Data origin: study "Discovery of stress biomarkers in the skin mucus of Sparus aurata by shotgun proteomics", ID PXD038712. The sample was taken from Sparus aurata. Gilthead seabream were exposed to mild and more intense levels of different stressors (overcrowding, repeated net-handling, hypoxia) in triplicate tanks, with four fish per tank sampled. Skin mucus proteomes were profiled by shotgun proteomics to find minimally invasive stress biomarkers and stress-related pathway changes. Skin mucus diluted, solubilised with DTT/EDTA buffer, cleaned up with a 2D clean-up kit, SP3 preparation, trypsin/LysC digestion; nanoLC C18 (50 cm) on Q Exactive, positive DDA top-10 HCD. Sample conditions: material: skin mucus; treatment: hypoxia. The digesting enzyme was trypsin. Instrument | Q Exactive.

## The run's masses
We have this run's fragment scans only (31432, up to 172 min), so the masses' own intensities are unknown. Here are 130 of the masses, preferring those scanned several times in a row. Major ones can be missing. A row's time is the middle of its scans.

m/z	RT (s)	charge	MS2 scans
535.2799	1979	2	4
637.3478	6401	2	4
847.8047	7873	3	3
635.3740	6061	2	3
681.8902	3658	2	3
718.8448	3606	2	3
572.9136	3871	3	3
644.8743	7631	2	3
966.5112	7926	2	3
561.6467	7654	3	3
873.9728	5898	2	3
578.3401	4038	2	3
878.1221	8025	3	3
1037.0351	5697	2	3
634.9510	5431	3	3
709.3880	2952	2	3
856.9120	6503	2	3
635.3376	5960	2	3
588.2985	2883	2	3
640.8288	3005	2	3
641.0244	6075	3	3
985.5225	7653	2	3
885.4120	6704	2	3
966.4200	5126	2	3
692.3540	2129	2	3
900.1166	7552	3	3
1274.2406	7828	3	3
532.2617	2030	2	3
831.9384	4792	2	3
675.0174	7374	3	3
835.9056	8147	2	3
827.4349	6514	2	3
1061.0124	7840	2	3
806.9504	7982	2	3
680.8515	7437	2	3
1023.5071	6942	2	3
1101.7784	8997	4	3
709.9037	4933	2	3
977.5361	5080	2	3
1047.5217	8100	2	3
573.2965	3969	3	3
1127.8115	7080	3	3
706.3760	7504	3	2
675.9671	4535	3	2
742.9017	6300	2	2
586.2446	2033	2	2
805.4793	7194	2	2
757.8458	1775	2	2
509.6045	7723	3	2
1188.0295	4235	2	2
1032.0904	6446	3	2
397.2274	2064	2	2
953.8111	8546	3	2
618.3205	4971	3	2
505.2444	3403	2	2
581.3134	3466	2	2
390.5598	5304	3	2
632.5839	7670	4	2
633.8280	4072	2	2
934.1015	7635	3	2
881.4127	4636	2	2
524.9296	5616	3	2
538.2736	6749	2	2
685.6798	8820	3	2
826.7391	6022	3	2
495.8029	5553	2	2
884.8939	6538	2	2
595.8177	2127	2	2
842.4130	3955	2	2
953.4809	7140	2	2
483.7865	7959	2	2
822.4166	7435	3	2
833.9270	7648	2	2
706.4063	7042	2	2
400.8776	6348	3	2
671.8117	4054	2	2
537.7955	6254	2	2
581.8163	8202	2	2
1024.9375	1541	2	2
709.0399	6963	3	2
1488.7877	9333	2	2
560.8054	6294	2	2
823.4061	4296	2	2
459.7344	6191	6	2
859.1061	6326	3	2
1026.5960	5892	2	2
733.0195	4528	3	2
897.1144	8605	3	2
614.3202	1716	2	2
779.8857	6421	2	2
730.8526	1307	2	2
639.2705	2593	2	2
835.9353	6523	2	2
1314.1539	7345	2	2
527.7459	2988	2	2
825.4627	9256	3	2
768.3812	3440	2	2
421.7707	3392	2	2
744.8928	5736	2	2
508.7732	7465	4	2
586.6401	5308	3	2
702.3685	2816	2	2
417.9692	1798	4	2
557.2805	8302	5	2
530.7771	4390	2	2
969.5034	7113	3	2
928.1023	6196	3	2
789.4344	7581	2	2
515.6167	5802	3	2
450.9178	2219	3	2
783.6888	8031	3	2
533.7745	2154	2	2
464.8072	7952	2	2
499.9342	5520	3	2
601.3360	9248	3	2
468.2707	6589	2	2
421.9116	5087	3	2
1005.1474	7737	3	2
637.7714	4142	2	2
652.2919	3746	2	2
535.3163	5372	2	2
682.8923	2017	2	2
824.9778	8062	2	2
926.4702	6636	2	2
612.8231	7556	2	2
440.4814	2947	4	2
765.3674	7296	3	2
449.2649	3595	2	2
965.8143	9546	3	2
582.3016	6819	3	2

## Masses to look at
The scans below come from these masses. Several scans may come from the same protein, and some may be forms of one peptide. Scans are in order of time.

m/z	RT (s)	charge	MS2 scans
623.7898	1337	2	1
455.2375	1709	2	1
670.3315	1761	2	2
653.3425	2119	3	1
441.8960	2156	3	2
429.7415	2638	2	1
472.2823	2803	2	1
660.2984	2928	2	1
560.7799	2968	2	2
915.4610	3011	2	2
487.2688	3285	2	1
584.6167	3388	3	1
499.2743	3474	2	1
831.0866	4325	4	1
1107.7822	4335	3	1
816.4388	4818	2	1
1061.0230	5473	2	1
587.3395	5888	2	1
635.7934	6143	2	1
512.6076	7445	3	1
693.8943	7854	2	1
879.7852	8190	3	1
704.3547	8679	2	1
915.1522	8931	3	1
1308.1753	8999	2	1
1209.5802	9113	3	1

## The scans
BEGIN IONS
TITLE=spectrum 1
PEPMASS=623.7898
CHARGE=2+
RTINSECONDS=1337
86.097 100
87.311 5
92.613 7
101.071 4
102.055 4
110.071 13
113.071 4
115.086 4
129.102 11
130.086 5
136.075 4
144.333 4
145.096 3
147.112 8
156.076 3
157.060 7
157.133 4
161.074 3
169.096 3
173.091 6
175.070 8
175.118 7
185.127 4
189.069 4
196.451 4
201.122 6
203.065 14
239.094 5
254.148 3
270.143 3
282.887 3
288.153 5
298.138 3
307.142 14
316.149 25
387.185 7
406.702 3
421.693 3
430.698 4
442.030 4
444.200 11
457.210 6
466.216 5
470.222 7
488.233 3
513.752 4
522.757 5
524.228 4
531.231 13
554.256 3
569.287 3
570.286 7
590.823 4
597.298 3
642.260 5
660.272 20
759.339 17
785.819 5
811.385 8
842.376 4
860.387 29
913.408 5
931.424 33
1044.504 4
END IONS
Proposed peptide: SDIATVESHC[+57.0215]K
Confidence in the match: confident, 99%
Protein: Envoplakin-like (LOC115575925, A0A671TZM8)
Labelled peaks: 147.112 = y1 +K; 307.142 = y2 +C[+57.0215]; 444.200 = y3 +H; 531.231 = y4 +S; 660.272 = y5 +E; 759.339 = y6 +V; 860.387 = y7 +T; 430.698 = y7 2+; 931.424 = y8 +A; 466.216 = y8 2+; 1044.504 = y9 +I; 522.757 = y9 2+; 203.065 = b2 +SD; 316.149 = b3 +I; 387.185 = b4 +A; 488.233 = b5 +T; 129.102 = y1-H2O; 130.086 = y1-NH3; 642.260 = y5-H2O; 842.376 = y7-H2O; 421.693 = y7-H2O 2+; 913.408 = y8-H2O; 457.210 = y8-H2O 2+; 513.752 = y9-H2O 2+; 298.138 = b3-H2O; 470.222 = b5-H2O; 569.287 = b6-H2O; 175.070 = a2; 288.153 = a3; 145.096 = internal-AT-CO; 157.133 = internal-IA-CO; 173.091 = internal-AT; 185.127 = internal-IA; 201.122 = internal-TV; 86.097 = Imm-L/I; 102.055 = Imm-E; 110.071 = Imm-H

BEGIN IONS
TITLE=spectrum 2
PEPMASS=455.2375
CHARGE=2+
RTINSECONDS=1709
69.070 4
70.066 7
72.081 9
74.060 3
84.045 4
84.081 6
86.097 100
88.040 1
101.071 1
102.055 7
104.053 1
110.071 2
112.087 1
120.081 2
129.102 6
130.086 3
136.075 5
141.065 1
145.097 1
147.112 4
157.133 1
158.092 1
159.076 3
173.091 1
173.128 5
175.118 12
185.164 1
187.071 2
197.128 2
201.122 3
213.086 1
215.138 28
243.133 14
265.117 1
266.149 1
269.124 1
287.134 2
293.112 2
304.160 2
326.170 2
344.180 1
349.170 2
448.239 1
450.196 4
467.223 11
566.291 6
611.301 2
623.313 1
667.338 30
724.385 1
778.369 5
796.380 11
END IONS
Proposed peptide: IETVYER
Confidence in the match: confident, 99%
Protein: Envoplakin-like (LOC115575925, A0A671TZM8)
Labelled peaks: 175.118 = y1 +R; 304.160 = y2 +E; 467.223 = y3 +Y; 566.291 = y4 +V; 667.338 = y5 +T; 796.380 = y6 +E; 243.133 = b2 +IE; 344.180 = b3 +T; 158.092 = y1-NH3; 287.134 = y2-NH3; 450.196 = y3-NH3; 778.369 = y6-H2O; 326.170 = b3-H2O; 215.138 = a2; 173.128 = internal-TV-CO; 201.122 = internal-TV; 265.117 = internal-YE-CO; 293.112 = internal-YE; 72.081 = Imm-V; 74.060 = Imm-T; 84.045 = Imm-E-H2O; 86.097 = Imm-L/I; 102.055 = Imm-E; 112.087 = Imm-R-NH3; 136.075 = Imm-Y

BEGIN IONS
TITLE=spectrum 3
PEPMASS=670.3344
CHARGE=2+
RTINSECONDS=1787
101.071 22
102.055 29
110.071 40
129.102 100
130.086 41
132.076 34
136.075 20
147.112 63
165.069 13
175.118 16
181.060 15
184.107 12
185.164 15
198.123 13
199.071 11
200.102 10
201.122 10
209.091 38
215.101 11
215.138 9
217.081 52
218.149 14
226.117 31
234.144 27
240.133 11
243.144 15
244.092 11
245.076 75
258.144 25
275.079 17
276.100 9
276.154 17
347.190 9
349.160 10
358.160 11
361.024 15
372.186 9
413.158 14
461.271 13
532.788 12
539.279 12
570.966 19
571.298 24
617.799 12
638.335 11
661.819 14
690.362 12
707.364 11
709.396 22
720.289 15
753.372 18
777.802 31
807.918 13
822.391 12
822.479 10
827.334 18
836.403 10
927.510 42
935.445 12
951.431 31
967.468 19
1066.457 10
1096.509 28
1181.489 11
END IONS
Proposed peptide: M[+15.9949]QHPQALEIEK
Confidence in the match: confident, 99%
Protein: Envoplakin-like (LOC115575925, A0A671TZM8)
Labelled peaks: 147.112 = y1 +K; 276.154 = y2 +E; 927.510 = y8; 532.788 = y9 2+ +H; 276.100 = b2 +M[+15.9949]Q; 413.158 = b3 +H; 822.391 = b7; 951.431 = b8 +E; 129.102 = y1-H2O; 130.086 = y1-NH3; 258.144 = y2-H2O; 349.160 = b3-CH4SO; 638.335 = parent-CH4SO 2+; 661.819 = parent-NH3 2+; 539.279 = internal-PQALE; 101.071 = Imm-Q; 102.055 = Imm-E; 110.071 = Imm-H
Likely co-fragmented peptide: DEIVDEEDDDESTRTDK, charge 3, m/z 670.95; its peaks: 245.076 = b2; 358.160 = b3; 707.364 = y6; 836.403 = y7; 1066.457 = y9; 1181.489 = y10

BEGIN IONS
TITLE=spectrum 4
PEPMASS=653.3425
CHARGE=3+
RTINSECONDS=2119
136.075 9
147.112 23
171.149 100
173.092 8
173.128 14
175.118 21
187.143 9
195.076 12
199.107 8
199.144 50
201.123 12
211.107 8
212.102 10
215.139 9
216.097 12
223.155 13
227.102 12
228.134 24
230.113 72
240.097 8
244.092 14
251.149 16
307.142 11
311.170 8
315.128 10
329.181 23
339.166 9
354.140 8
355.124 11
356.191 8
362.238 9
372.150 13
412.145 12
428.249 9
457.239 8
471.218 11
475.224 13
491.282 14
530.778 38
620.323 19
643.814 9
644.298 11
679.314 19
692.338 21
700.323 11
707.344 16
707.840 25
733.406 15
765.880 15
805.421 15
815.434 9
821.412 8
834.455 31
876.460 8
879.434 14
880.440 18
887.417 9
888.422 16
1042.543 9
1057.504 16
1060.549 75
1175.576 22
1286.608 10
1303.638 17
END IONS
Proposed peptide: VVTQVQQDPETLEESKK
Confidence in the match: confident, 99%
Protein: Envoplakin-like (LOC115575925, A0A671TZM8)
Labelled peaks: 147.112 = y1 +K; 362.238 = y3 +SK; 491.282 = y4 +E; 620.323 = y5 +E; 733.406 = y6 +L; 834.455 = y7 +T; 1060.549 = y9 +PE; 530.778 = y9 2+; 1175.576 = y10 +D; 1303.638 = y11 +Q; 765.880 = y13 2+ +VQ; 880.440 = y15 2+ +TQ; 199.144 = b2 +VV; 428.249 = b4 +TQ; 1042.543 = y9-H2O; 1286.608 = y11-NH3; 643.814 = y11-NH3 2+; 707.344 = y12-H2O 2+; 707.840 = y12-NH3 2+; 171.149 = a2; 173.128 = internal-VT-CO; 187.143 = internal-TL-CO; 199.107 = internal-PE-CO; 201.123 = internal-VT; 212.102 = internal-TQ-H2O; 215.139 = internal-TL; 216.097 = internal-QD-CO; 227.102 = internal-PE; 228.134 = internal-QV; 230.113 = internal-TQ; 244.092 = internal-QD; 311.170 = internal-VTQ-H2O; 329.181 = internal-VTQ; 356.191 = internal-QVQ; 372.150 = internal-QQD; 457.239 = internal-TQVQ; 471.218 = internal-VQQD

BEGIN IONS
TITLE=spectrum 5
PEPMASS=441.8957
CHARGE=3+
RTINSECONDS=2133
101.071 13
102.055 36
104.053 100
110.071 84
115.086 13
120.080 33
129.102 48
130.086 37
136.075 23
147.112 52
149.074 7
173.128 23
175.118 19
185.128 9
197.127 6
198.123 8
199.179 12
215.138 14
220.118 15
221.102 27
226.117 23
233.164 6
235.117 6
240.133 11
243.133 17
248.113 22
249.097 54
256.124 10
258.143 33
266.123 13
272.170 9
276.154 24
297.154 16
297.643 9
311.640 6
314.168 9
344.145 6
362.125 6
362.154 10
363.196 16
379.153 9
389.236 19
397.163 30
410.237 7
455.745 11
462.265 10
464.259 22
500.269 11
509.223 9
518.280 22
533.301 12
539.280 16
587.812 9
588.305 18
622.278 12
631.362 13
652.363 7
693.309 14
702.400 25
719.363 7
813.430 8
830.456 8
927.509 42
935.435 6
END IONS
Compared with scan 3, this peptide measures about 15.99 Da lighter. Shared peaks include that scan's y1, y2 and y8. Moved by the same mass: that scan's b3 to 397.163, b8 to 935.435.
Proposed peptide: MQHPQALEIEK
Confidence in the match: confident, 99%
Protein: Envoplakin-like (LOC115575925, A0A671TZM8)
Labelled peaks: 147.112 = y1 +K; 276.154 = y2 +E; 389.236 = y3 +I; 518.280 = y4 +E; 631.362 = y5 +L; 702.400 = y6 +A; 830.456 = y7 +Q; 927.509 = y8 +P; 464.259 = y8 2+; 397.163 = b3 +MQH; 622.278 = b5 +PQ; 311.640 = b5 2+; 693.309 = b6 +A; 935.435 = b8 +LE; 129.102 = y1-H2O; 130.086 = y1-NH3; 258.143 = y2-H2O; 500.269 = y4-H2O; 813.430 = y7-NH3; 455.745 = y8-NH3 2+; 587.812 = y10-H2O 2+; 588.305 = y10-NH3 2+; 379.153 = b3-H2O; 185.128 = internal-AL; 198.123 = internal-PQ-CO; 215.138 = internal-LE-CO; 226.117 = internal-PQ; 235.117 = internal-HP; 243.133 = internal-LE; 266.123 = internal-QH; 297.154 = internal-PQA; 314.168 = internal-ALE; 410.237 = internal-PQAL; 539.280 = internal-PQALE; 652.363 = internal-PQALEI; 101.071 = Imm-Q; 102.055 = Imm-E; 104.053 = Imm-M; 110.071 = Imm-H

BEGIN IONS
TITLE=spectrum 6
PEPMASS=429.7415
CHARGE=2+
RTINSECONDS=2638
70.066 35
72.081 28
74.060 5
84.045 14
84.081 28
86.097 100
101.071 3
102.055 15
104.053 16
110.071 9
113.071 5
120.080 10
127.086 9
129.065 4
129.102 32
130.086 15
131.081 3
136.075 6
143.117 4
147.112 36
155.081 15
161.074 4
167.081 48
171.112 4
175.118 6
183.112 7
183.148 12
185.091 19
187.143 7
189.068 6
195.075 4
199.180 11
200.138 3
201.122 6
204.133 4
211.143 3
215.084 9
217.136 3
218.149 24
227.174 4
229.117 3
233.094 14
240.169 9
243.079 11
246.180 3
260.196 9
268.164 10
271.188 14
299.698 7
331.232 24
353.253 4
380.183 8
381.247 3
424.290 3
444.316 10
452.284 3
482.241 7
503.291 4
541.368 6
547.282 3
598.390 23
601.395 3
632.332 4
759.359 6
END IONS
Proposed peptide: EMGPILAK
Confidence in the match: confident, 99%
Protein: Envoplakin-like (LOC115575925, A0A671TZM8)
Labelled peaks: 147.112 = y1 +K; 218.149 = y2 +A; 331.232 = y3 +L; 444.316 = y4 +I; 541.368 = y5 +P; 271.188 = y5 2+; 598.390 = y6 +G; 299.698 = y6 2+; 129.102 = y1-H2O; 130.086 = y1-NH3; 200.138 = y2-H2O; 201.122 = y2-NH3; 243.079 = b2-H2O; 102.055 = a1; 233.094 = a2; 127.086 = internal-GP-CO; 155.081 = internal-GP; 161.074 = internal-MG-CO; 183.148 = internal-PI-CO; 189.068 = internal-MG; 199.180 = internal-IL-CO; 211.143 = internal-PI; 227.174 = internal-IL; 268.164 = internal-GPI; 381.247 = internal-GPIL; 70.066 = Imm-P; 84.045 = Imm-E-H2O; 84.081 = Imm-K-NH3; 86.097 = Imm-L/I; 104.053 = Imm-M

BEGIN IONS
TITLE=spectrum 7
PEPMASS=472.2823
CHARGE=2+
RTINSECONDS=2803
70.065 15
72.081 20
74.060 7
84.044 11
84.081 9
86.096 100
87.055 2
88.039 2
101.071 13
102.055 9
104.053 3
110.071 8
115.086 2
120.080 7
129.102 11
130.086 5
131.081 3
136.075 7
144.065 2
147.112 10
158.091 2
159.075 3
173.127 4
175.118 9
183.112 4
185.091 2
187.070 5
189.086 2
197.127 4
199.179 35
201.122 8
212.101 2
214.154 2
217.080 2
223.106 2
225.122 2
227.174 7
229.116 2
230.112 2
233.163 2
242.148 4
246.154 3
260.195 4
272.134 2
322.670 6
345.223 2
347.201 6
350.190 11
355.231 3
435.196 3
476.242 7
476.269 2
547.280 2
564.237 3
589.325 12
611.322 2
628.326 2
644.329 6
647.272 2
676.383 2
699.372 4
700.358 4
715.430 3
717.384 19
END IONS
Proposed peptide: LIQLETAR
Confidence in the match: confident, 99%
Protein: Envoplakin-like (LOC115575925, A0A671TZM8)
Labelled peaks: 175.118 = y1 +R; 246.154 = y2 +A; 347.201 = y3 +T; 476.242 = y4 +E; 589.325 = y5 +L; 717.384 = y6 +Q; 227.174 = b2 +LI; 355.231 = b3 +Q; 158.091 = y1-NH3; 230.112 = y4-NH3 2+; 699.372 = y6-H2O; 700.358 = y6-NH3; 350.190 = y6-H2O 2+; 199.179 = a2; 214.154 = internal-IQ-CO; 242.148 = internal-IQ; 74.060 = Imm-T; 84.044 = Imm-E-H2O; 86.096 = Imm-L/I; 101.071 = Imm-Q; 102.055 = Imm-E

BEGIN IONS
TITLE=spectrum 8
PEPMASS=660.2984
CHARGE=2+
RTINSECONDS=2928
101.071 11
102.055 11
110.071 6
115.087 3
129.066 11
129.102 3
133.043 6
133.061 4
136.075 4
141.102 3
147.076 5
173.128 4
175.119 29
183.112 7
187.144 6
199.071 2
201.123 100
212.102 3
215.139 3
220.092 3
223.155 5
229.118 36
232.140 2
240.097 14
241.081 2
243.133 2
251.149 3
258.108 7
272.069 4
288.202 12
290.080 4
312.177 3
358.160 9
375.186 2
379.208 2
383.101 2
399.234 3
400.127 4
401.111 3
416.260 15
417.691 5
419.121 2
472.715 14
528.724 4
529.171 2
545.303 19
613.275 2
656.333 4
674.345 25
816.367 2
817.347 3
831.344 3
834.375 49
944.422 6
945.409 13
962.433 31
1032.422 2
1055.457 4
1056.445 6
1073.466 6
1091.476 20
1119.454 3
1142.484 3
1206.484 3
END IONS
Proposed peptide: DLEQC[+57.0215]EEQIR
Confidence in the match: confident, 99%
Protein: Envoplakin-like (LOC115575925, A0A671TZM8)
Labelled peaks: 175.119 = y1 +R; 288.202 = y2 +I; 416.260 = y3 +Q; 545.303 = y4 +E; 674.345 = y5 +E; 834.375 = y6 +C[+57.0215]; 417.691 = y6 2+; 962.433 = y7 +Q; 1091.476 = y8 +E; 229.118 = b2 +DL; 358.160 = b3 +E; 399.234 = y3-NH3; 656.333 = y5-H2O; 816.367 = y6-H2O; 817.347 = y6-NH3; 944.422 = y7-H2O; 945.409 = y7-NH3; 472.715 = y7-H2O 2+; 1073.466 = y8-H2O; 201.123 = a2; 215.139 = internal-LE-CO; 240.097 = internal-EQ-H2O; 243.133 = internal-LE; 258.108 = internal-EQ; 272.069 = internal-C[+57.0215]E-H2O; 290.080 = internal-C[+57.0215]E; 401.111 = internal-C[+57.0215]EE-H2O; 419.121 = internal-C[+57.0215]EE; 101.071 = Imm-Q; 102.055 = Imm-E; 133.043 = Imm-C(cam)

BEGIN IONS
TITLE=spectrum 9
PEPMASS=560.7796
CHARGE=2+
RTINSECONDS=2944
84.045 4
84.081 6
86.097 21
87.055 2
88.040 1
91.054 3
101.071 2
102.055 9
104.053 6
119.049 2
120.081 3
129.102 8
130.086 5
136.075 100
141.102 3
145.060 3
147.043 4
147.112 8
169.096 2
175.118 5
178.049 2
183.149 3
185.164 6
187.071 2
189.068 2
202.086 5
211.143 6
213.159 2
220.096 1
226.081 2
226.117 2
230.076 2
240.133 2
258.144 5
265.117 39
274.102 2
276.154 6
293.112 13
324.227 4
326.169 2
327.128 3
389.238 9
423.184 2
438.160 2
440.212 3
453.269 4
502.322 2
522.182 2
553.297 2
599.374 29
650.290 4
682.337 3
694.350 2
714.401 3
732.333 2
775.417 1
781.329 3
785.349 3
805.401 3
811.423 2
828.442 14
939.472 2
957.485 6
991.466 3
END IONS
Proposed peptide: YENDPLLEK
Confidence in the match: confident, 99%
Protein: Envoplakin-like (LOC115575925, A0A671TZM8)
Labelled peaks: 147.112 = y1 +K; 276.154 = y2 +E; 389.238 = y3 +L; 502.322 = y4 +L; 599.374 = y5 +P; 714.401 = y6 +D; 828.442 = y7 +N; 957.485 = y8 +E; 293.112 = b2 +YE; 522.182 = b4 +ND; 129.102 = y1-H2O; 130.086 = y1-NH3; 258.144 = y2-H2O; 811.423 = y7-NH3; 939.472 = y8-H2O; 265.117 = a2; 183.149 = internal-PL-CO; 211.143 = internal-PL; 230.076 = internal-ND; 324.227 = internal-PLL; 326.169 = internal-DPL; 327.128 = internal-NDP; 440.212 = internal-NDPL; 453.269 = internal-PLLE; 84.045 = Imm-E-H2O; 84.081 = Imm-K-NH3; 86.097 = Imm-L/I; 87.055 = Imm-N; 88.040 = Imm-D; 102.055 = Imm-E; 136.075 = Imm-Y

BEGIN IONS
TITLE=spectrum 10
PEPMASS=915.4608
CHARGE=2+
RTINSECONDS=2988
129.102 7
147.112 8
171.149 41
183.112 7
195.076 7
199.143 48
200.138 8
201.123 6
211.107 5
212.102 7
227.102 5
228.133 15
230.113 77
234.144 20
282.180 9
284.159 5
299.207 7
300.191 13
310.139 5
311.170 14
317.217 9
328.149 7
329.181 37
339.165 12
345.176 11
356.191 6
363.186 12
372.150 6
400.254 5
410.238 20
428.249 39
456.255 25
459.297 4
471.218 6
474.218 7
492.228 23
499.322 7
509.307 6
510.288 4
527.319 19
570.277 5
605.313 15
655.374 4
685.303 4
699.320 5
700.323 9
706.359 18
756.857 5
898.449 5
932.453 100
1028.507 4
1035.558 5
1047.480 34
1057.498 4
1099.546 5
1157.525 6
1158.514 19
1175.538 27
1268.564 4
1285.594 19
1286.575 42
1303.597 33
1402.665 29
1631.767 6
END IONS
Compared with scan 4, this peptide measures about 128.10 Da lighter. Shared peaks include scan 4's b2, b4 and y1. Moved by the same mass: scan 4's y3 to 234.144 (y2 here), y4 to 363.186 (y3 here), y5 to 492.228 (y4 here), y6 to 605.313 (y5 here), y7 to 706.359 (y6 here).
Proposed peptide: VVTQVQQDPETLEESK
Confidence in the match: confident, 99%
Protein: Envoplakin-like (LOC115575925, A0A671TZM8)
Labelled peaks: 147.112 = y1 +K; 234.144 = y2 +S; 363.186 = y3 +E; 492.228 = y4 +E; 605.313 = y5 +L; 706.359 = y6 +T; 932.453 = y8 +PE; 1047.480 = y9 +D; 1175.538 = y10 +Q; 1303.597 = y11 +Q; 1402.665 = y12 +V; 1631.767 = y14 +TQ; 199.143 = b2 +VV; 300.191 = b3 +T; 428.249 = b4 +Q; 527.319 = b5 +V; 655.374 = b6 +Q; 129.102 = y1-H2O; 345.176 = y3-H2O; 474.218 = y4-H2O; 1157.525 = y10-H2O; 1158.514 = y10-NH3; 1285.594 = y11-H2O; 1286.575 = y11-NH3; 756.857 = y13-H2O 2+; 282.180 = b3-H2O; 410.238 = b4-H2O; 509.307 = b5-H2O; 510.288 = b5-NH3; 171.149 = a2; 400.254 = a4; 499.322 = a5; 183.112 = internal-VT-H2O; 200.138 = internal-QV-CO; 201.123 = internal-VT; 212.102 = internal-TQ-H2O; 227.102 = internal-PE; 228.133 = internal-QV; 230.113 = internal-TQ; 310.139 = internal-PET-H2O; 311.170 = internal-VTQ-H2O; 328.149 = internal-PET; 329.181 = internal-VTQ; 356.191 = internal-QVQ; 372.150 = internal-QQD; 471.218 = internal-VQQD; 570.277 = internal-PETLE; 699.320 = internal-PETLEE

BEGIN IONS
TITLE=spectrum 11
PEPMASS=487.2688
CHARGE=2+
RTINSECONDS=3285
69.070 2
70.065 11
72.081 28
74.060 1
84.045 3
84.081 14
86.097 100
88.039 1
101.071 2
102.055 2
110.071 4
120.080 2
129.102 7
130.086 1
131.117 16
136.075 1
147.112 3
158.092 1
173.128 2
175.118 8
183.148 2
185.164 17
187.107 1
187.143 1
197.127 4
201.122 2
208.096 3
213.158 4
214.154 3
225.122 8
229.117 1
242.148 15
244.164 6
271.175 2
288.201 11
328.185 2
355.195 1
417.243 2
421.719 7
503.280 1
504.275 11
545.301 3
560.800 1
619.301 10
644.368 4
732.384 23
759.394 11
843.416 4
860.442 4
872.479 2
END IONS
Proposed peptide: IQLDSELR
Confidence in the match: confident, 98%
Protein: Envoplakin-like (LOC115575925, A0A671TZM8)
Labelled peaks: 175.118 = y1 +R; 288.201 = y2 +L; 417.243 = y3 +E; 504.275 = y4 +S; 619.301 = y5 +D; 732.384 = y6 +L; 860.442 = y7 +Q; 242.148 = b2 +IQ; 158.092 = y1-NH3; 271.175 = y2-NH3; 843.416 = y7-NH3; 421.719 = y7-H2O 2+; 225.122 = b2-NH3; 214.154 = a2; 201.122 = internal-LD-CO; 229.117 = internal-LD; 84.045 = Imm-E-H2O; 86.097 = Imm-L/I; 88.039 = Imm-D; 101.071 = Imm-Q; 102.055 = Imm-E

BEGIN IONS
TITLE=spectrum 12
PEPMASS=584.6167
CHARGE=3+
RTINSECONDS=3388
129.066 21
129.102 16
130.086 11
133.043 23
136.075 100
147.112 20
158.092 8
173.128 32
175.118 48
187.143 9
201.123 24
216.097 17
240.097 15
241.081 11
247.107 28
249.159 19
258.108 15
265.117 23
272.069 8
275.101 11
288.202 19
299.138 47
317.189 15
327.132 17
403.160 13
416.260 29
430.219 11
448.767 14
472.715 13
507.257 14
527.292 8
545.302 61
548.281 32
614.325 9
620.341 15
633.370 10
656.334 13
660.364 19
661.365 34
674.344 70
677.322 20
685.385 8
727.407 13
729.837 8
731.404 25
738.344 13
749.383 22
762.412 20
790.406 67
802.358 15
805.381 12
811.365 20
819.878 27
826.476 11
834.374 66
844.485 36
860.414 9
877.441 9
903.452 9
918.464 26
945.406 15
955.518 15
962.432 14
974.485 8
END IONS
Relative to scan 8, this peptide measures about 432.25 Da heavier. Recurring here: that scan's y1, y2, y3, y4, y5, y6 and y7. Moved by the same mass: scan 8's b2 to 661.365 (b5 here), b3 to 790.406 (b6 here).
Proposed peptide: IYRDLEQC[+57.0215]EEQIR
Confidence in the match: confident, 99%
Protein: Envoplakin-like (LOC115575925, A0A671TZM8)
Labelled peaks: 175.118 = y1 +R; 288.202 = y2 +I; 416.260 = y3 +Q; 545.302 = y4 +E; 674.344 = y5 +E; 834.374 = y6 +C[+57.0215]; 962.432 = y7 +Q; 738.344 = y11 2+; 819.878 = y12 2+ +Y; 548.281 = b4; 661.365 = b5 +L; 790.406 = b6 +E; 918.464 = b7 +Q; 158.092 = y1-NH3; 527.292 = y4-H2O; 656.334 = y5-H2O; 945.406 = y7-NH3; 472.715 = y7-H2O 2+; 729.837 = y11-NH3 2+; 811.365 = y12-NH3 2+; 249.159 = a2; 633.370 = a5; 762.412 = a6; 240.097 = internal-EQ-H2O; 258.108 = internal-EQ; 133.043 = Imm-C(cam); 136.075 = Imm-Y

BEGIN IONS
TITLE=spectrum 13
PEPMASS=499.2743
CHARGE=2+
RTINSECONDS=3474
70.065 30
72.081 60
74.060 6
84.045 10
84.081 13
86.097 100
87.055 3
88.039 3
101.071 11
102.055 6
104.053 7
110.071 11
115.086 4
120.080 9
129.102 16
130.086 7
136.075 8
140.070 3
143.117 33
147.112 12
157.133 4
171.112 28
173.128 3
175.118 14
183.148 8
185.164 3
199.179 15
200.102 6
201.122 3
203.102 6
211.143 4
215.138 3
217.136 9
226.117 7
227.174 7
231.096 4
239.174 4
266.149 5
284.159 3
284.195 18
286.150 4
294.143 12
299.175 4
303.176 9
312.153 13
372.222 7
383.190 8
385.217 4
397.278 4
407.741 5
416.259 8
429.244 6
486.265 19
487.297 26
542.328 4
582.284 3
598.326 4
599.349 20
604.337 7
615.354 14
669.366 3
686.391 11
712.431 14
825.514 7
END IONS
Proposed peptide: [-17.0265]-QTVAQAIQR
Confidence in the match: confident, 99%
Protein: Envoplakin-like (LOC115575925, A0A671TZM8)
Labelled peaks: 175.118 = y1 +R; 303.176 = y2 +Q; 416.259 = y3 +I; 487.297 = y4 +A; 615.354 = y5 +Q; 686.391 = y6 +A; 312.153 = b3 +[-17.0265]-QTV; 383.190 = b4 +A; 582.284 = b6 +QA; 286.150 = y2-NH3; 598.326 = y5-NH3; 669.366 = y6-NH3; 294.143 = b3-H2O; 84.045 = a1; 284.159 = a3; 143.117 = internal-VA-CO; 171.112 = internal-VA; 173.128 = internal-TV-CO; 200.102 = internal-AQ; 201.122 = internal-TV; 72.081 = Imm-V; 74.060 = Imm-T; 86.097 = Imm-L/I; 101.071 = Imm-Q

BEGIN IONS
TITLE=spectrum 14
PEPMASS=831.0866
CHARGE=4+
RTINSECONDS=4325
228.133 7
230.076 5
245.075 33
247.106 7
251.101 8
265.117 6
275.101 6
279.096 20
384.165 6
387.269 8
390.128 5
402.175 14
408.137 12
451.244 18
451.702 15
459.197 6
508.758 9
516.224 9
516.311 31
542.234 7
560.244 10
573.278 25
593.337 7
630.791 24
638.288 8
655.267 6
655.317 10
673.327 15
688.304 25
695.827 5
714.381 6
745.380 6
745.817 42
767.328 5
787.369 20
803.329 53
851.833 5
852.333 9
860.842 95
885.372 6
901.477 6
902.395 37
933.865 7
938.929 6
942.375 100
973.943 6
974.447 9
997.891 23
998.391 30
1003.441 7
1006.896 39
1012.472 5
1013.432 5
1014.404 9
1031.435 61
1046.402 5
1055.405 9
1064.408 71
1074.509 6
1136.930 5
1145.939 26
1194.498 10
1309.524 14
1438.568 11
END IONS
Proposed peptide: TYHGTLNDEYDEYDDDDDEDRNDEVIR
Confidence in the match: confident, 99%
Protein: Envoplakin-like (LOC115575925, A0A671TZM8)
Labelled peaks: 387.269 = y3 +VIR; 516.311 = y4 +E; 745.380 = y6 +ND; 901.477 = y7 +R; 451.244 = y7 2+; 508.758 = y8 2+ +D; 573.278 = y9 2+ +E; 630.791 = y10 2+ +D; 688.304 = y11 2+ +D; 745.817 = y12 2+ +D; 803.329 = y13 2+ +D; 860.842 = y14 2+ +D; 942.375 = y15 2+ +Y; 1006.896 = y16 2+ +E; 1064.408 = y17 2+ +D; 1145.939 = y18 2+ +Y; 265.117 = b2 +TY; 402.175 = b3 +H; 459.197 = b4 +G; 560.244 = b5 +T; 673.327 = b6 +L; 787.369 = b7 +N; 902.395 = b8 +D; 451.702 = b8 2+; 1031.435 = b9 +E; 516.224 = b9 2+; 1194.498 = b10 +Y; 1309.524 = b11 +D; 655.267 = b11 2+; 1438.568 = b12 +E; 851.833 = y14-H2O 2+; 852.333 = y14-NH3 2+; 933.865 = y15-NH3 2+; 997.891 = y16-H2O 2+; 998.391 = y16-NH3 2+; 1055.405 = y17-H2O 2+; 1136.930 = y18-H2O 2+; 247.106 = b2-H2O; 384.165 = b3-H2O; 542.234 = b5-H2O; 655.317 = b6-H2O; 885.372 = b8-NH3; 1013.432 = b9-H2O; 1014.404 = b9-NH3; 1003.441 = a9; 228.133 = internal-LN; 230.076 = internal-ND; 245.075 = internal-DE; 251.101 = internal-YD-CO; 279.096 = internal-YD; 390.128 = internal-DEY-H2O; 408.137 = internal-DEY

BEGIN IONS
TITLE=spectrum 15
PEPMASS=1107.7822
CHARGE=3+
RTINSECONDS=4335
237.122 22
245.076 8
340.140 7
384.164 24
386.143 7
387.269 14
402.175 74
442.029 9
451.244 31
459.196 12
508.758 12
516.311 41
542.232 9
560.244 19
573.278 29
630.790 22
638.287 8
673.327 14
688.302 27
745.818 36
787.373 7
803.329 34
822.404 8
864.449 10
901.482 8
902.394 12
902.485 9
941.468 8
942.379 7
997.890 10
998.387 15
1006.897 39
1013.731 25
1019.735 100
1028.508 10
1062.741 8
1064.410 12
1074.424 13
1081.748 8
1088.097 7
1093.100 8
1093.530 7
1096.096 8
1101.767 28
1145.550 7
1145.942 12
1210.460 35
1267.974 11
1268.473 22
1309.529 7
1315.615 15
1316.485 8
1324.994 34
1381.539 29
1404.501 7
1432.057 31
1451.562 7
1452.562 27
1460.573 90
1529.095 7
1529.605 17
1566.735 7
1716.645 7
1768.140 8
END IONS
Same neutral mass as scan 14, in a different charge state and at about the same time. The peaks in common include scan 14's y10 2+, y11 2+, y12 2+, y13 2+, y15 2+, y16 2+, y17 2+ and y18 2+.
Proposed peptide: TYHGTLNDEYDEYDDDDDEDRNDEVIR
Confidence in the match: confident, 99%
Protein: Envoplakin-like (LOC115575925, A0A671TZM8)
Labelled peaks: 387.269 = y3 +VIR; 516.311 = y4 +E; 901.482 = y7 +RND; 451.244 = y7 2+; 508.758 = y8 2+ +D; 1145.550 = y9 +E; 573.278 = y9 2+; 630.790 = y10 2+ +D; 688.302 = y11 2+ +D; 745.818 = y12 2+ +D; 803.329 = y13 2+ +D; 942.379 = y15 2+ +YD; 1006.897 = y16 2+ +E; 1064.410 = y17 2+ +D; 1145.942 = y18 2+ +Y; 1210.460 = y19 2+ +E; 1267.974 = y20 2+ +D; 1324.994 = y21 2+ +N; 1381.539 = y22 2+ +L; 1432.057 = y23 2+ +T; 1460.573 = y24 2+ +G; 1529.095 = y25 2+ +H; 1019.735 = y25 3+; 402.175 = b3 +TYH; 459.196 = b4 +G; 560.244 = b5 +T; 673.327 = b6 +L; 787.373 = b7 +N; 902.394 = b8 +D; 1309.529 = b11 +EYD; 1716.645 = b14 +EYD; 997.890 = y16-H2O 2+; 998.387 = y16-NH3 2+; 1316.485 = y21-NH3 2+; 1451.562 = y24-H2O 2+; 384.164 = b3-H2O; 542.232 = b5-H2O; 237.122 = a2; 1101.767 = parent-H2O 3+; 245.076 = internal-DE; 902.485 = y7 iso1; 1268.473 = y20 2+ iso1; 1529.605 = y25 2+ iso1

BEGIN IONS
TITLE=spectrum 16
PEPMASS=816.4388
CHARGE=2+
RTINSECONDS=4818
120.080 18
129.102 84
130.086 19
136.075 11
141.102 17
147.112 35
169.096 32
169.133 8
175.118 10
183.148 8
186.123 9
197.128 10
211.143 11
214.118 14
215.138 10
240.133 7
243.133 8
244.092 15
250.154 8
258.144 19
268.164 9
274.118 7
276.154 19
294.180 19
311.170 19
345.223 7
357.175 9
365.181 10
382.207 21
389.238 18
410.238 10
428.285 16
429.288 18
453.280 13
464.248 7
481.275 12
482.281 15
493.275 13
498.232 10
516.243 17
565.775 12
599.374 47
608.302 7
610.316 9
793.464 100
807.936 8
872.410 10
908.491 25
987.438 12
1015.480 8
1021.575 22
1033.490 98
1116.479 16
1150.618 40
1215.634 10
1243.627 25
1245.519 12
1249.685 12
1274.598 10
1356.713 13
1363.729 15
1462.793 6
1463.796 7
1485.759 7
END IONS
Against scan 9, this peptide measures about 511.32 Da heavier. Recurring here: scan 9's y1, y2, y3 and y5. Moved by the same mass: scan 9's b4 to 1033.490 (b8 here).
Proposed peptide: ELIRYENDPLLEK
Confidence in the match: confident, 99%
Protein: Envoplakin-like (LOC115575925, A0A671TZM8)
Labelled peaks: 147.112 = y1 +K; 276.154 = y2 +E; 389.238 = y3 +L; 599.374 = y5 +PL; 243.133 = b2 +EL; 1033.490 = b8; 565.775 = b9 2+ +P; 1243.627 = b10 +L; 1356.713 = b11 +L; 1485.759 = b12 +E; 129.102 = y1-H2O; 130.086 = y1-NH3; 258.144 = y2-H2O; 1015.480 = b8-H2O; 215.138 = a2; 1215.634 = a10; 136.075 = Imm-Y

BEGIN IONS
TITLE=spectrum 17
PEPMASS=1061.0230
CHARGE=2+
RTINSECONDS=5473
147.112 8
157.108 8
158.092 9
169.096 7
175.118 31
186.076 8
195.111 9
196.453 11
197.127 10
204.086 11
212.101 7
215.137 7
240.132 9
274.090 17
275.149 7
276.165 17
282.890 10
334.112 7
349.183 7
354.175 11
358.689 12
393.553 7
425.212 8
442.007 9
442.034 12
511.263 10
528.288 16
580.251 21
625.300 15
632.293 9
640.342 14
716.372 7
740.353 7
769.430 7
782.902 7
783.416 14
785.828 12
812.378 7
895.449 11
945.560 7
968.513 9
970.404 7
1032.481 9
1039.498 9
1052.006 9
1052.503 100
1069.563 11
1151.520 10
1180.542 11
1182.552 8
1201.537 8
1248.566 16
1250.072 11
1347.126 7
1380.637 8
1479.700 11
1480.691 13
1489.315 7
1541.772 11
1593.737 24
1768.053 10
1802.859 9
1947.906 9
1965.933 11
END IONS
Proposed peptide: RYMEAQC[+57.0215]LTGGLVNPAGAGR
Confidence in the match: fairly confident, 90%
Protein: Envoplakin-like (LOC115575925, A0A671TZM8)
Labelled peaks: 175.118 = y1 +R; 528.288 = y6; 968.513 = y11; 1069.563 = y12 +T; 1541.772 = y16; 580.251 = b4; 1380.637 = b12; 1479.700 = b13 +V; 740.353 = b13 2+; 1593.737 = b14 +N; 157.108 = y1-H2O; 158.092 = y1-NH3; 511.263 = y6-NH3; 625.300 = y7-NH3; 1947.906 = y19-NH3; 1052.006 = parent-H2O 2+; 1052.503 = parent-NH3 2+; 354.175 = internal-PAGAG; 1480.691 = b13 iso1

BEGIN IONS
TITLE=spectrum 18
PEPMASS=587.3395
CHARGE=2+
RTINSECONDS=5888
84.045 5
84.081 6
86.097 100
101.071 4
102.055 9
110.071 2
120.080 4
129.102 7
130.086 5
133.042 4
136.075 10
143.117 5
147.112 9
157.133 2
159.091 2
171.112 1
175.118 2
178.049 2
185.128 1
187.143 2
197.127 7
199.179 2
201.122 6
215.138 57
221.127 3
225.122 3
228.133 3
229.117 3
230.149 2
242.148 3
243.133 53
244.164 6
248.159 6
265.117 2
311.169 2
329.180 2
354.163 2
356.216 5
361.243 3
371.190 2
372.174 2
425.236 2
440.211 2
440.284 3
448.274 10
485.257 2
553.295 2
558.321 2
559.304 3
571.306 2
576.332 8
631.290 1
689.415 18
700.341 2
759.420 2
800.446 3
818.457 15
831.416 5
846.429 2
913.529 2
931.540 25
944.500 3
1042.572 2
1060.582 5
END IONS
Proposed peptide: LELELQSLTK
Confidence in the match: confident, 99%
Protein: Envoplakin-like (LOC115575925, A0A671TZM8)
Labelled peaks: 147.112 = y1 +K; 248.159 = y2 +T; 361.243 = y3 +L; 448.274 = y4 +S; 576.332 = y5 +Q; 689.415 = y6 +L; 818.457 = y7 +E; 931.540 = y8 +L; 1060.582 = y9 +E; 243.133 = b2 +LE; 356.216 = b3 +L; 485.257 = b4 +E; 129.102 = y1-H2O; 130.086 = y1-NH3; 230.149 = y2-H2O; 558.321 = y5-H2O; 559.304 = y5-NH3; 800.446 = y7-H2O; 913.529 = y8-H2O; 1042.572 = y9-H2O; 225.122 = b2-H2O; 215.138 = a2; 201.122 = internal-SL; 242.148 = internal-LQ; 311.169 = internal-LQS-H2O; 329.180 = internal-LQS; 354.163 = internal-ELE-H2O; 371.190 = internal-ELQ; 372.174 = internal-ELE; 84.045 = Imm-E-H2O; 84.081 = Imm-K-NH3; 86.097 = Imm-L/I; 101.071 = Imm-Q; 102.055 = Imm-E

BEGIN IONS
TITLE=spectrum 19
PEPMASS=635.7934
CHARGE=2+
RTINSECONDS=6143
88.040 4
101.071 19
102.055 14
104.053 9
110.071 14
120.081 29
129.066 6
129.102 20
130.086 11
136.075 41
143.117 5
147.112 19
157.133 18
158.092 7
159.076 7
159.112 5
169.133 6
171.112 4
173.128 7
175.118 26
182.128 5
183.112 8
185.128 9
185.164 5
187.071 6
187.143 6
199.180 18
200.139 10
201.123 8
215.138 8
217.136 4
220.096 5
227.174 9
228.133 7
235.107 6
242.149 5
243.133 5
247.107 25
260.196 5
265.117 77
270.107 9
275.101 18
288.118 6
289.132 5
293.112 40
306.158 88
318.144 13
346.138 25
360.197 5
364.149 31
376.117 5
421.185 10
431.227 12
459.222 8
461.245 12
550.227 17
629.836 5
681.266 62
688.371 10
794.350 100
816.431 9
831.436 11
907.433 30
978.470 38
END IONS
Proposed peptide: EYAILMEDMR
Confidence in the match: confident, 99%
Protein: Envoplakin-like (LOC115575925, A0A671TZM8)
Labelled peaks: 175.118 = y1 +R; 306.158 = y2 +M; 421.185 = y3 +D; 550.227 = y4 +E; 681.266 = y5 +M; 794.350 = y6 +L; 907.433 = y7 +I; 978.470 = y8 +A; 293.112 = b2 +EY; 364.149 = b3 +A; 158.092 = y1-NH3; 289.132 = y2-NH3; 275.101 = b2-H2O; 346.138 = b3-H2O; 459.222 = b4-H2O; 102.055 = a1; 265.117 = a2; 157.133 = internal-AI-CO; 185.128 = internal-AI; 199.180 = internal-IL-CO; 227.174 = internal-IL; 235.107 = internal-YA; 376.117 = internal-MED; 88.040 = Imm-D; 104.053 = Imm-M; 136.075 = Imm-Y

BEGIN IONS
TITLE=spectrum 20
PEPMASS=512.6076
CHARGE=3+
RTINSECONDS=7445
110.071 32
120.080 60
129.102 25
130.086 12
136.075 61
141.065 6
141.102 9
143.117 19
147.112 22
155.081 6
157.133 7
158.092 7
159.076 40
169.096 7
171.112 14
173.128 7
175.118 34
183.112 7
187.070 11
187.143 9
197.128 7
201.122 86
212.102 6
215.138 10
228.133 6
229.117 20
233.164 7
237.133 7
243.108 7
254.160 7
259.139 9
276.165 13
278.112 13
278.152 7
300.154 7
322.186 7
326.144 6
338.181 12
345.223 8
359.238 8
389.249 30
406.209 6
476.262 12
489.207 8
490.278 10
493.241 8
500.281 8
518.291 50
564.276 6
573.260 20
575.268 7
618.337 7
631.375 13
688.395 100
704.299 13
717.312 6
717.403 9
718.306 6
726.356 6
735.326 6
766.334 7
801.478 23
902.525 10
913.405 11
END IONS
Proposed peptide: DLYNQTLGLELTR
Confidence in the match: confident, 99%
Protein: Envoplakin-like (LOC115575925, A0A671TZM8)
Labelled peaks: 175.118 = y1 +R; 276.165 = y2 +T; 389.249 = y3 +L; 518.291 = y4 +E; 631.375 = y5 +L; 688.395 = y6 +G; 801.478 = y7 +L; 902.525 = y8 +T; 229.117 = b2 +DL; 735.326 = b6; 158.092 = y1-NH3; 259.139 = y2-NH3; 500.281 = y4-H2O; 717.312 = b6-H2O; 718.306 = b6-NH3; 201.122 = a2; 143.117 = internal-LG-CO; 171.112 = internal-LG; 187.143 = internal-TL-CO; 197.128 = internal-TL-H2O; 215.138 = internal-TL; 243.108 = internal-NQ; 278.112 = internal-YN; 300.154 = internal-GLE; 136.075 = Imm-Y

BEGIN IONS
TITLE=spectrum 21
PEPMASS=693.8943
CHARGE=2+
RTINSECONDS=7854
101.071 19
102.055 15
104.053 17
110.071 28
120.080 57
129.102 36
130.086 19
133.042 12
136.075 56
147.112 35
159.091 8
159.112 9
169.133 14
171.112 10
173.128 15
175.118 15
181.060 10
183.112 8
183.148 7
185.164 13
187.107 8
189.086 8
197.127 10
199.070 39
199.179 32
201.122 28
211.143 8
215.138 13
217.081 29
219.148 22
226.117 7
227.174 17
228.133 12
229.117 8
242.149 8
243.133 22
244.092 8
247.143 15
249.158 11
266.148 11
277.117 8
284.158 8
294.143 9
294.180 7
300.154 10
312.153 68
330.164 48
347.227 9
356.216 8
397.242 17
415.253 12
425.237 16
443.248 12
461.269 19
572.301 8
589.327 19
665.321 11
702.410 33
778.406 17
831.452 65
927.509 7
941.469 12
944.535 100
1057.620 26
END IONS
Proposed peptide: ESLIIELQNSIK
Confidence in the match: confident, 99%
Protein: Envoplakin-like (LOC115575925, A0A671TZM8)
Labelled peaks: 147.112 = y1 +K; 347.227 = y3 +SI; 461.269 = y4 +N; 589.327 = y5 +Q; 702.410 = y6 +L; 831.452 = y7 +E; 944.535 = y8 +I; 1057.620 = y9 +I; 217.081 = b2 +ES; 330.164 = b3 +L; 443.248 = b4 +I; 129.102 = y1-H2O; 130.086 = y1-NH3; 572.301 = y5-NH3; 927.509 = y8-NH3; 199.070 = b2-H2O; 312.153 = b3-H2O; 425.237 = b4-H2O; 102.055 = a1; 189.086 = a2; 415.253 = a4; 173.128 = internal-SL-CO; 183.112 = internal-SL-H2O; 199.179 = internal-LI-CO; 201.122 = internal-SL; 215.138 = internal-IE-CO; 227.174 = internal-LI; 242.149 = internal-LQ; 243.133 = internal-IE; 356.216 = internal-IIE; 101.071 = Imm-Q

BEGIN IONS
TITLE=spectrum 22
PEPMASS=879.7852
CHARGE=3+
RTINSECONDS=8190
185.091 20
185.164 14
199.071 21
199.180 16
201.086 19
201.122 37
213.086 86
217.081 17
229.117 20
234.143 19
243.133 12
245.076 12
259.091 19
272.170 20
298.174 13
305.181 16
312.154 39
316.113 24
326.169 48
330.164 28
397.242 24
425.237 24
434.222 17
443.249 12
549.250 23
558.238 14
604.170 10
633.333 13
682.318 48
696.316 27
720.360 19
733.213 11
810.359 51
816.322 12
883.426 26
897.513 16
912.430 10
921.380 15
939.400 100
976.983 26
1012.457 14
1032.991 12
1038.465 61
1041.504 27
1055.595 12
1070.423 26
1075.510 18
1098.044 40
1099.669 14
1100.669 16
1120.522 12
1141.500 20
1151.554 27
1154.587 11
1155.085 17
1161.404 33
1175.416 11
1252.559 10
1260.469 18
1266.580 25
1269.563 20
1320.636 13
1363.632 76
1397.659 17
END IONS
Against scan 21, the neutral mass is about 1250.56 Da heavier. The peaks in common include scan 21's b2, b3 and b4. Shifted by that mass: that scan's y1 to 1397.659 (y11 here).
Proposed peptide: ESLIIELQNSIKQEEYSQTQTR
Confidence in the match: confident, 99%
Protein: Envoplakin-like (LOC115575925, A0A671TZM8)
Labelled peaks: 633.333 = y5; 720.360 = y6 +S; 883.426 = y7 +Y; 1012.457 = y8 +E; 1141.500 = y9 +E; 1269.563 = y10 +Q; 1397.659 = y11 +K; 976.983 = y16 2+; 1041.504 = y17 2+ +E; 1098.044 = y18 2+ +I; 1154.587 = y19 2+ +I; 217.081 = b2 +ES; 330.164 = b3 +L; 443.249 = b4 +I; 1032.991 = y17-NH3 2+; 199.071 = b2-H2O; 312.154 = b3-H2O; 425.237 = b4-H2O; 1155.085 = y19 2+ iso1
Likely co-fragmented peptide: EEIAEEEDDDVPDLVENFDEASK, charge 3, m/z 879.71; its peaks: 234.143 = y2; 259.091 = b2; 305.181 = y3; 434.222 = y4; 549.250 = y5; 696.316 = y6; 810.359 = y7; 939.400 = y8; 1038.465 = y9; 1151.554 = y10; 1175.416 = b10; 1266.580 = y11; 1363.632 = y12

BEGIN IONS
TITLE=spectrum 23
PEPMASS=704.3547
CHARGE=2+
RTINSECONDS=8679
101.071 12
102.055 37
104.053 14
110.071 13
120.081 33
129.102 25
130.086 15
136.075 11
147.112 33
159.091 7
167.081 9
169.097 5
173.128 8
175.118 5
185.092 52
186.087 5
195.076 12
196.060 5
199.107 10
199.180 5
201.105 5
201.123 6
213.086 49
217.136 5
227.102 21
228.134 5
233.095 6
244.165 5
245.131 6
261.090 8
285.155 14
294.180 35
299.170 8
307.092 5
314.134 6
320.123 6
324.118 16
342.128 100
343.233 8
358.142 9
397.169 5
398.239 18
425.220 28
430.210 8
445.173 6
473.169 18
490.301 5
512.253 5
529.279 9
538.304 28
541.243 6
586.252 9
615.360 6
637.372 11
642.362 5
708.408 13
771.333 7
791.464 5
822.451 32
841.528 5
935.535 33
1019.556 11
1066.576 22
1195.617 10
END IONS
Proposed peptide: DPEMLNAVLMFK
Confidence in the match: confident, 99%
Protein: Envoplakin-like (LOC115575925, A0A671TZM8)
Labelled peaks: 147.112 = y1 +K; 294.180 = y2 +F; 425.220 = y3 +M; 538.304 = y4 +L; 637.372 = y5 +V; 708.408 = y6 +A; 822.451 = y7 +N; 935.535 = y8 +L; 1066.576 = y9 +M; 1195.617 = y10 +E; 213.086 = b2 +DP; 342.128 = b3 +E; 473.169 = b4 +M; 586.252 = b5 +L; 771.333 = b7 +NA; 129.102 = y1-H2O; 130.086 = y1-NH3; 195.076 = b2-H2O; 324.118 = b3-H2O; 185.092 = a2; 314.134 = a3; 445.173 = a4; 186.087 = internal-NA; 199.107 = internal-PE-CO; 217.136 = internal-ML-CO; 227.102 = internal-PE; 228.134 = internal-LN; 233.095 = internal-EM-CO; 245.131 = internal-ML; 261.090 = internal-EM; 285.155 = internal-NAV; 299.170 = internal-LNA; 358.142 = internal-PEM; 398.239 = internal-LNAV; 430.210 = internal-MLNA; 102.055 = Imm-E; 104.053 = Imm-M; 120.081 = Imm-F

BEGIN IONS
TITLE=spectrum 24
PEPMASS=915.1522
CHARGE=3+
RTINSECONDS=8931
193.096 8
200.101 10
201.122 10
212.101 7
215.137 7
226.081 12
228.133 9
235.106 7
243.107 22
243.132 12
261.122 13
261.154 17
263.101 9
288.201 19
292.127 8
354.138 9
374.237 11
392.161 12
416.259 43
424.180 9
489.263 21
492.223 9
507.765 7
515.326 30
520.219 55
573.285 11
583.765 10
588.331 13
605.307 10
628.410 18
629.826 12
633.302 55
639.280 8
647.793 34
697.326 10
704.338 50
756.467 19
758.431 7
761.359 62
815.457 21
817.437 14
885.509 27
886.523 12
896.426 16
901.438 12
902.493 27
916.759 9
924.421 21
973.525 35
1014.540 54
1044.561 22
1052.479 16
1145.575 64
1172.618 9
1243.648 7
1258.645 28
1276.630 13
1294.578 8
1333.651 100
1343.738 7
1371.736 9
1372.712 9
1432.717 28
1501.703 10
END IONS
Proposed peptide: KLIDNDMALMLLEAQAASGGIVDLNK
Confidence in the match: confident, 99%
Protein: Envoplakin-like (LOC115575925, A0A671TZM8)
Labelled peaks: 261.154 = y2 +NK; 374.237 = y3 +L; 489.263 = y4 +D; 588.331 = y5 +V; 758.431 = y7 +GI; 815.457 = y8 +G; 902.493 = y9 +S; 973.525 = y10 +A; 1044.561 = y11 +A; 1172.618 = y12 +Q; 1243.648 = y13 +A; 901.438 = b8; 507.765 = b9 2+ +L; 573.285 = b10 2+ +M; 1258.645 = b11 +L; 629.826 = b11 2+; 1371.736 = b12 +L; 1343.738 = a12; 228.133 = internal-GGI

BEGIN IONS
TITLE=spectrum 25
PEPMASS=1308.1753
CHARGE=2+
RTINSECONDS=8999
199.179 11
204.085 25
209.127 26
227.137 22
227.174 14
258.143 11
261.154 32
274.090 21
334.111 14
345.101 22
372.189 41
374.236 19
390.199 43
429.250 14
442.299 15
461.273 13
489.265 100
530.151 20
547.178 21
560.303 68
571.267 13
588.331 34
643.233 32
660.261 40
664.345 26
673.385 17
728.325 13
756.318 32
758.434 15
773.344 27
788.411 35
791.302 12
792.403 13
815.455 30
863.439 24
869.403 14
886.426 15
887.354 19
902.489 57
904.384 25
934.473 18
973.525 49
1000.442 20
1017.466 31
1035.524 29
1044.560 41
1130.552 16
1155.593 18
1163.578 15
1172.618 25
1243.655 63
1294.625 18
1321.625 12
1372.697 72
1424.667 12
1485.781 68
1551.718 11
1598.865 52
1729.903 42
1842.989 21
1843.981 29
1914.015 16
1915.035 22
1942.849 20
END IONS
Against scan 24, this peptide measures about 128.10 Da lighter. The peaks in common include that scan's y4, y5, y7, y8, y9, y10, y11 and y12. Shifted by that mass: scan 24's b8 to 773.344 (b7 here), b11 to 1130.552 (b10 here).
Proposed peptide: LIDNDMALMLLEAQAASGGIVDLNK
Confidence in the match: confident, 99%
Protein: Envoplakin-like (LOC115575925, A0A671TZM8)
Labelled peaks: 261.154 = y2 +NK; 374.236 = y3 +L; 489.265 = y4 +D; 588.331 = y5 +V; 758.434 = y7 +GI; 815.455 = y8 +G; 902.489 = y9 +S; 973.525 = y10 +A; 1044.560 = y11 +A; 1172.618 = y12 +Q; 1485.781 = y15 +LEA; 1598.865 = y16 +L; 1729.903 = y17 +M; 1842.989 = y18 +L; 1914.015 = y19 +A; 227.174 = b2 +LI; 571.267 = b5 +DND; 773.344 = b7 +MA; 886.426 = b8 +L; 1017.466 = b9 +M; 1130.552 = b10 +L; 1155.593 = y12-NH3; 756.318 = b7-NH3; 869.403 = b8-NH3; 1000.442 = b9-NH3; 199.179 = a2; 345.101 = internal-DND; 429.250 = internal-ALML; 1843.981 = y18 iso1

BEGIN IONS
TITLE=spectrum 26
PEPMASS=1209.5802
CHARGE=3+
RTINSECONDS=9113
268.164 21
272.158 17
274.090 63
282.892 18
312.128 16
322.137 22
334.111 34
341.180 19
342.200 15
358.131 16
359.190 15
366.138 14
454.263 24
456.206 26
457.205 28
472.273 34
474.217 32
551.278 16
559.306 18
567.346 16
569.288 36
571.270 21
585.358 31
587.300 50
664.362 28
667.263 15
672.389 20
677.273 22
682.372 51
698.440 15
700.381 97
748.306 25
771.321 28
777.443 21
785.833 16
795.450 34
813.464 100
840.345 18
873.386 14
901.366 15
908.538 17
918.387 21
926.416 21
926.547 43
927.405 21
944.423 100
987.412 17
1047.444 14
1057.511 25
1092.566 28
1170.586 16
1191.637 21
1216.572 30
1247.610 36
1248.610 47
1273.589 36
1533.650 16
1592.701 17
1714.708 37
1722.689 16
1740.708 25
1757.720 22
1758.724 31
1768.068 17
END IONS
Proposed peptide: DISTGLLLLPVASTDTSNAPSYSNYQFSSSNGR[+0.9840]Y
Confidence in the match: tentative, 40%
Runners-up: anything else (tentative, 60%)
Protein: Envoplakin-like (LOC115575925, A0A671TZM8), if the peptide is right
Labelled peaks: 771.321 = y7; 918.387 = y8 +F; 1757.720 = y15; 474.217 = b5; 587.300 = b6 +L; 700.381 = b7 +L; 813.464 = b8 +L; 926.547 = b9 +L; 322.137 = y2-NH3; 667.263 = y6-NH3; 901.366 = y8-NH3; 1740.708 = y15-NH3; 456.206 = b5-H2O; 569.288 = b6-H2O; 682.372 = b7-H2O; 795.450 = b8-H2O; 908.538 = b9-H2O; 559.306 = a6; 672.389 = a7; 268.164 = internal-PVA; 272.158 = internal-TGL; 359.190 = internal-ISTG; 571.270 = internal-PVASTD; 1758.724 = y15 iso1

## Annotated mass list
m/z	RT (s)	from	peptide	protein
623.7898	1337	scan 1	SDIATVESHC[+57.0215]K	Envoplakin-like (A0A671TZM8)
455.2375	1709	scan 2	IETVYER	Envoplakin-like (A0A671TZM8)
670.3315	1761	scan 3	M[+15.9949]QHPQALEIEK	Envoplakin-like (A0A671TZM8)
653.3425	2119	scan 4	VVTQVQQDPETLEESKK	Envoplakin-like (A0A671TZM8)
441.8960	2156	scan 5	MQHPQALEIEK	Envoplakin-like (A0A671TZM8)
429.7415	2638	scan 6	EMGPILAK	Envoplakin-like (A0A671TZM8)
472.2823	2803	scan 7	LIQLETAR	Envoplakin-like (A0A671TZM8)
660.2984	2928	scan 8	DLEQC[+57.0215]EEQIR	Envoplakin-like (A0A671TZM8)
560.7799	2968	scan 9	YENDPLLEK	Envoplakin-like (A0A671TZM8)
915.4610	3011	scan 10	VVTQVQQDPETLEESK	Envoplakin-like (A0A671TZM8)
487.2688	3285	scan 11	IQLDSELR	Envoplakin-like (A0A671TZM8)
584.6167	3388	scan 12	IYRDLEQC[+57.0215]EEQIR	Envoplakin-like (A0A671TZM8)
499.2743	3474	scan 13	[-17.0265]-QTVAQAIQR	Envoplakin-like (A0A671TZM8)
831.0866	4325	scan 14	TYHGTLNDEYDEYDDDDDEDRNDEVIR	Envoplakin-like (A0A671TZM8)
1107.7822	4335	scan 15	TYHGTLNDEYDEYDDDDDEDRNDEVIR	Envoplakin-like (A0A671TZM8)
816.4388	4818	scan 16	ELIRYENDPLLEK	Envoplakin-like (A0A671TZM8)
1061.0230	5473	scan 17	RYMEAQC[+57.0215]LTGGLVNPAGAGR	Envoplakin-like (A0A671TZM8)
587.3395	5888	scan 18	LELELQSLTK	Envoplakin-like (A0A671TZM8)
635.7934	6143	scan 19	EYAILMEDMR	Envoplakin-like (A0A671TZM8)
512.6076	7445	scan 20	DLYNQTLGLELTR	Envoplakin-like (A0A671TZM8)
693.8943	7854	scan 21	ESLIIELQNSIK	Envoplakin-like (A0A671TZM8)
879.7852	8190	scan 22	ESLIIELQNSIKQEEYSQTQTR	Envoplakin-like (A0A671TZM8)
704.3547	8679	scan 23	DPEMLNAVLMFK	Envoplakin-like (A0A671TZM8)
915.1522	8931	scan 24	KLIDNDMALMLLEAQAASGGIVDLNK	Envoplakin-like (A0A671TZM8)
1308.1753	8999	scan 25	LIDNDMALMLLEAQAASGGIVDLNK	Envoplakin-like (A0A671TZM8)
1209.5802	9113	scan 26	DISTGLLLLPVASTDTSNAPSYSNYQFSSSNGR[+0.9840]Y (only a guess)	Envoplakin-like (A0A671TZM8), if the peptide is right

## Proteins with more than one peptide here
- Scans 1, 2, 3, 4, 5, 6, 7, 8, 9, 10, 11, 12, 13, 14, 15, 16, 17, 18, 19, 20, 21, 22, 23, 24 and 25: 23 peptides of Envoplakin-like (LOC115575925, A0A671TZM8). These scans cover residues 130-140, 158-170, 208-220, 263-270, 501-527, 531-539, 559-566, 649-658, 697-703, 764-786, 817-833, 844-853, 995-1007, 1112-1119, 1329-1350, 1521-1546 and 1606-1625 of its 1709 residues. Scan 26 may belong here too.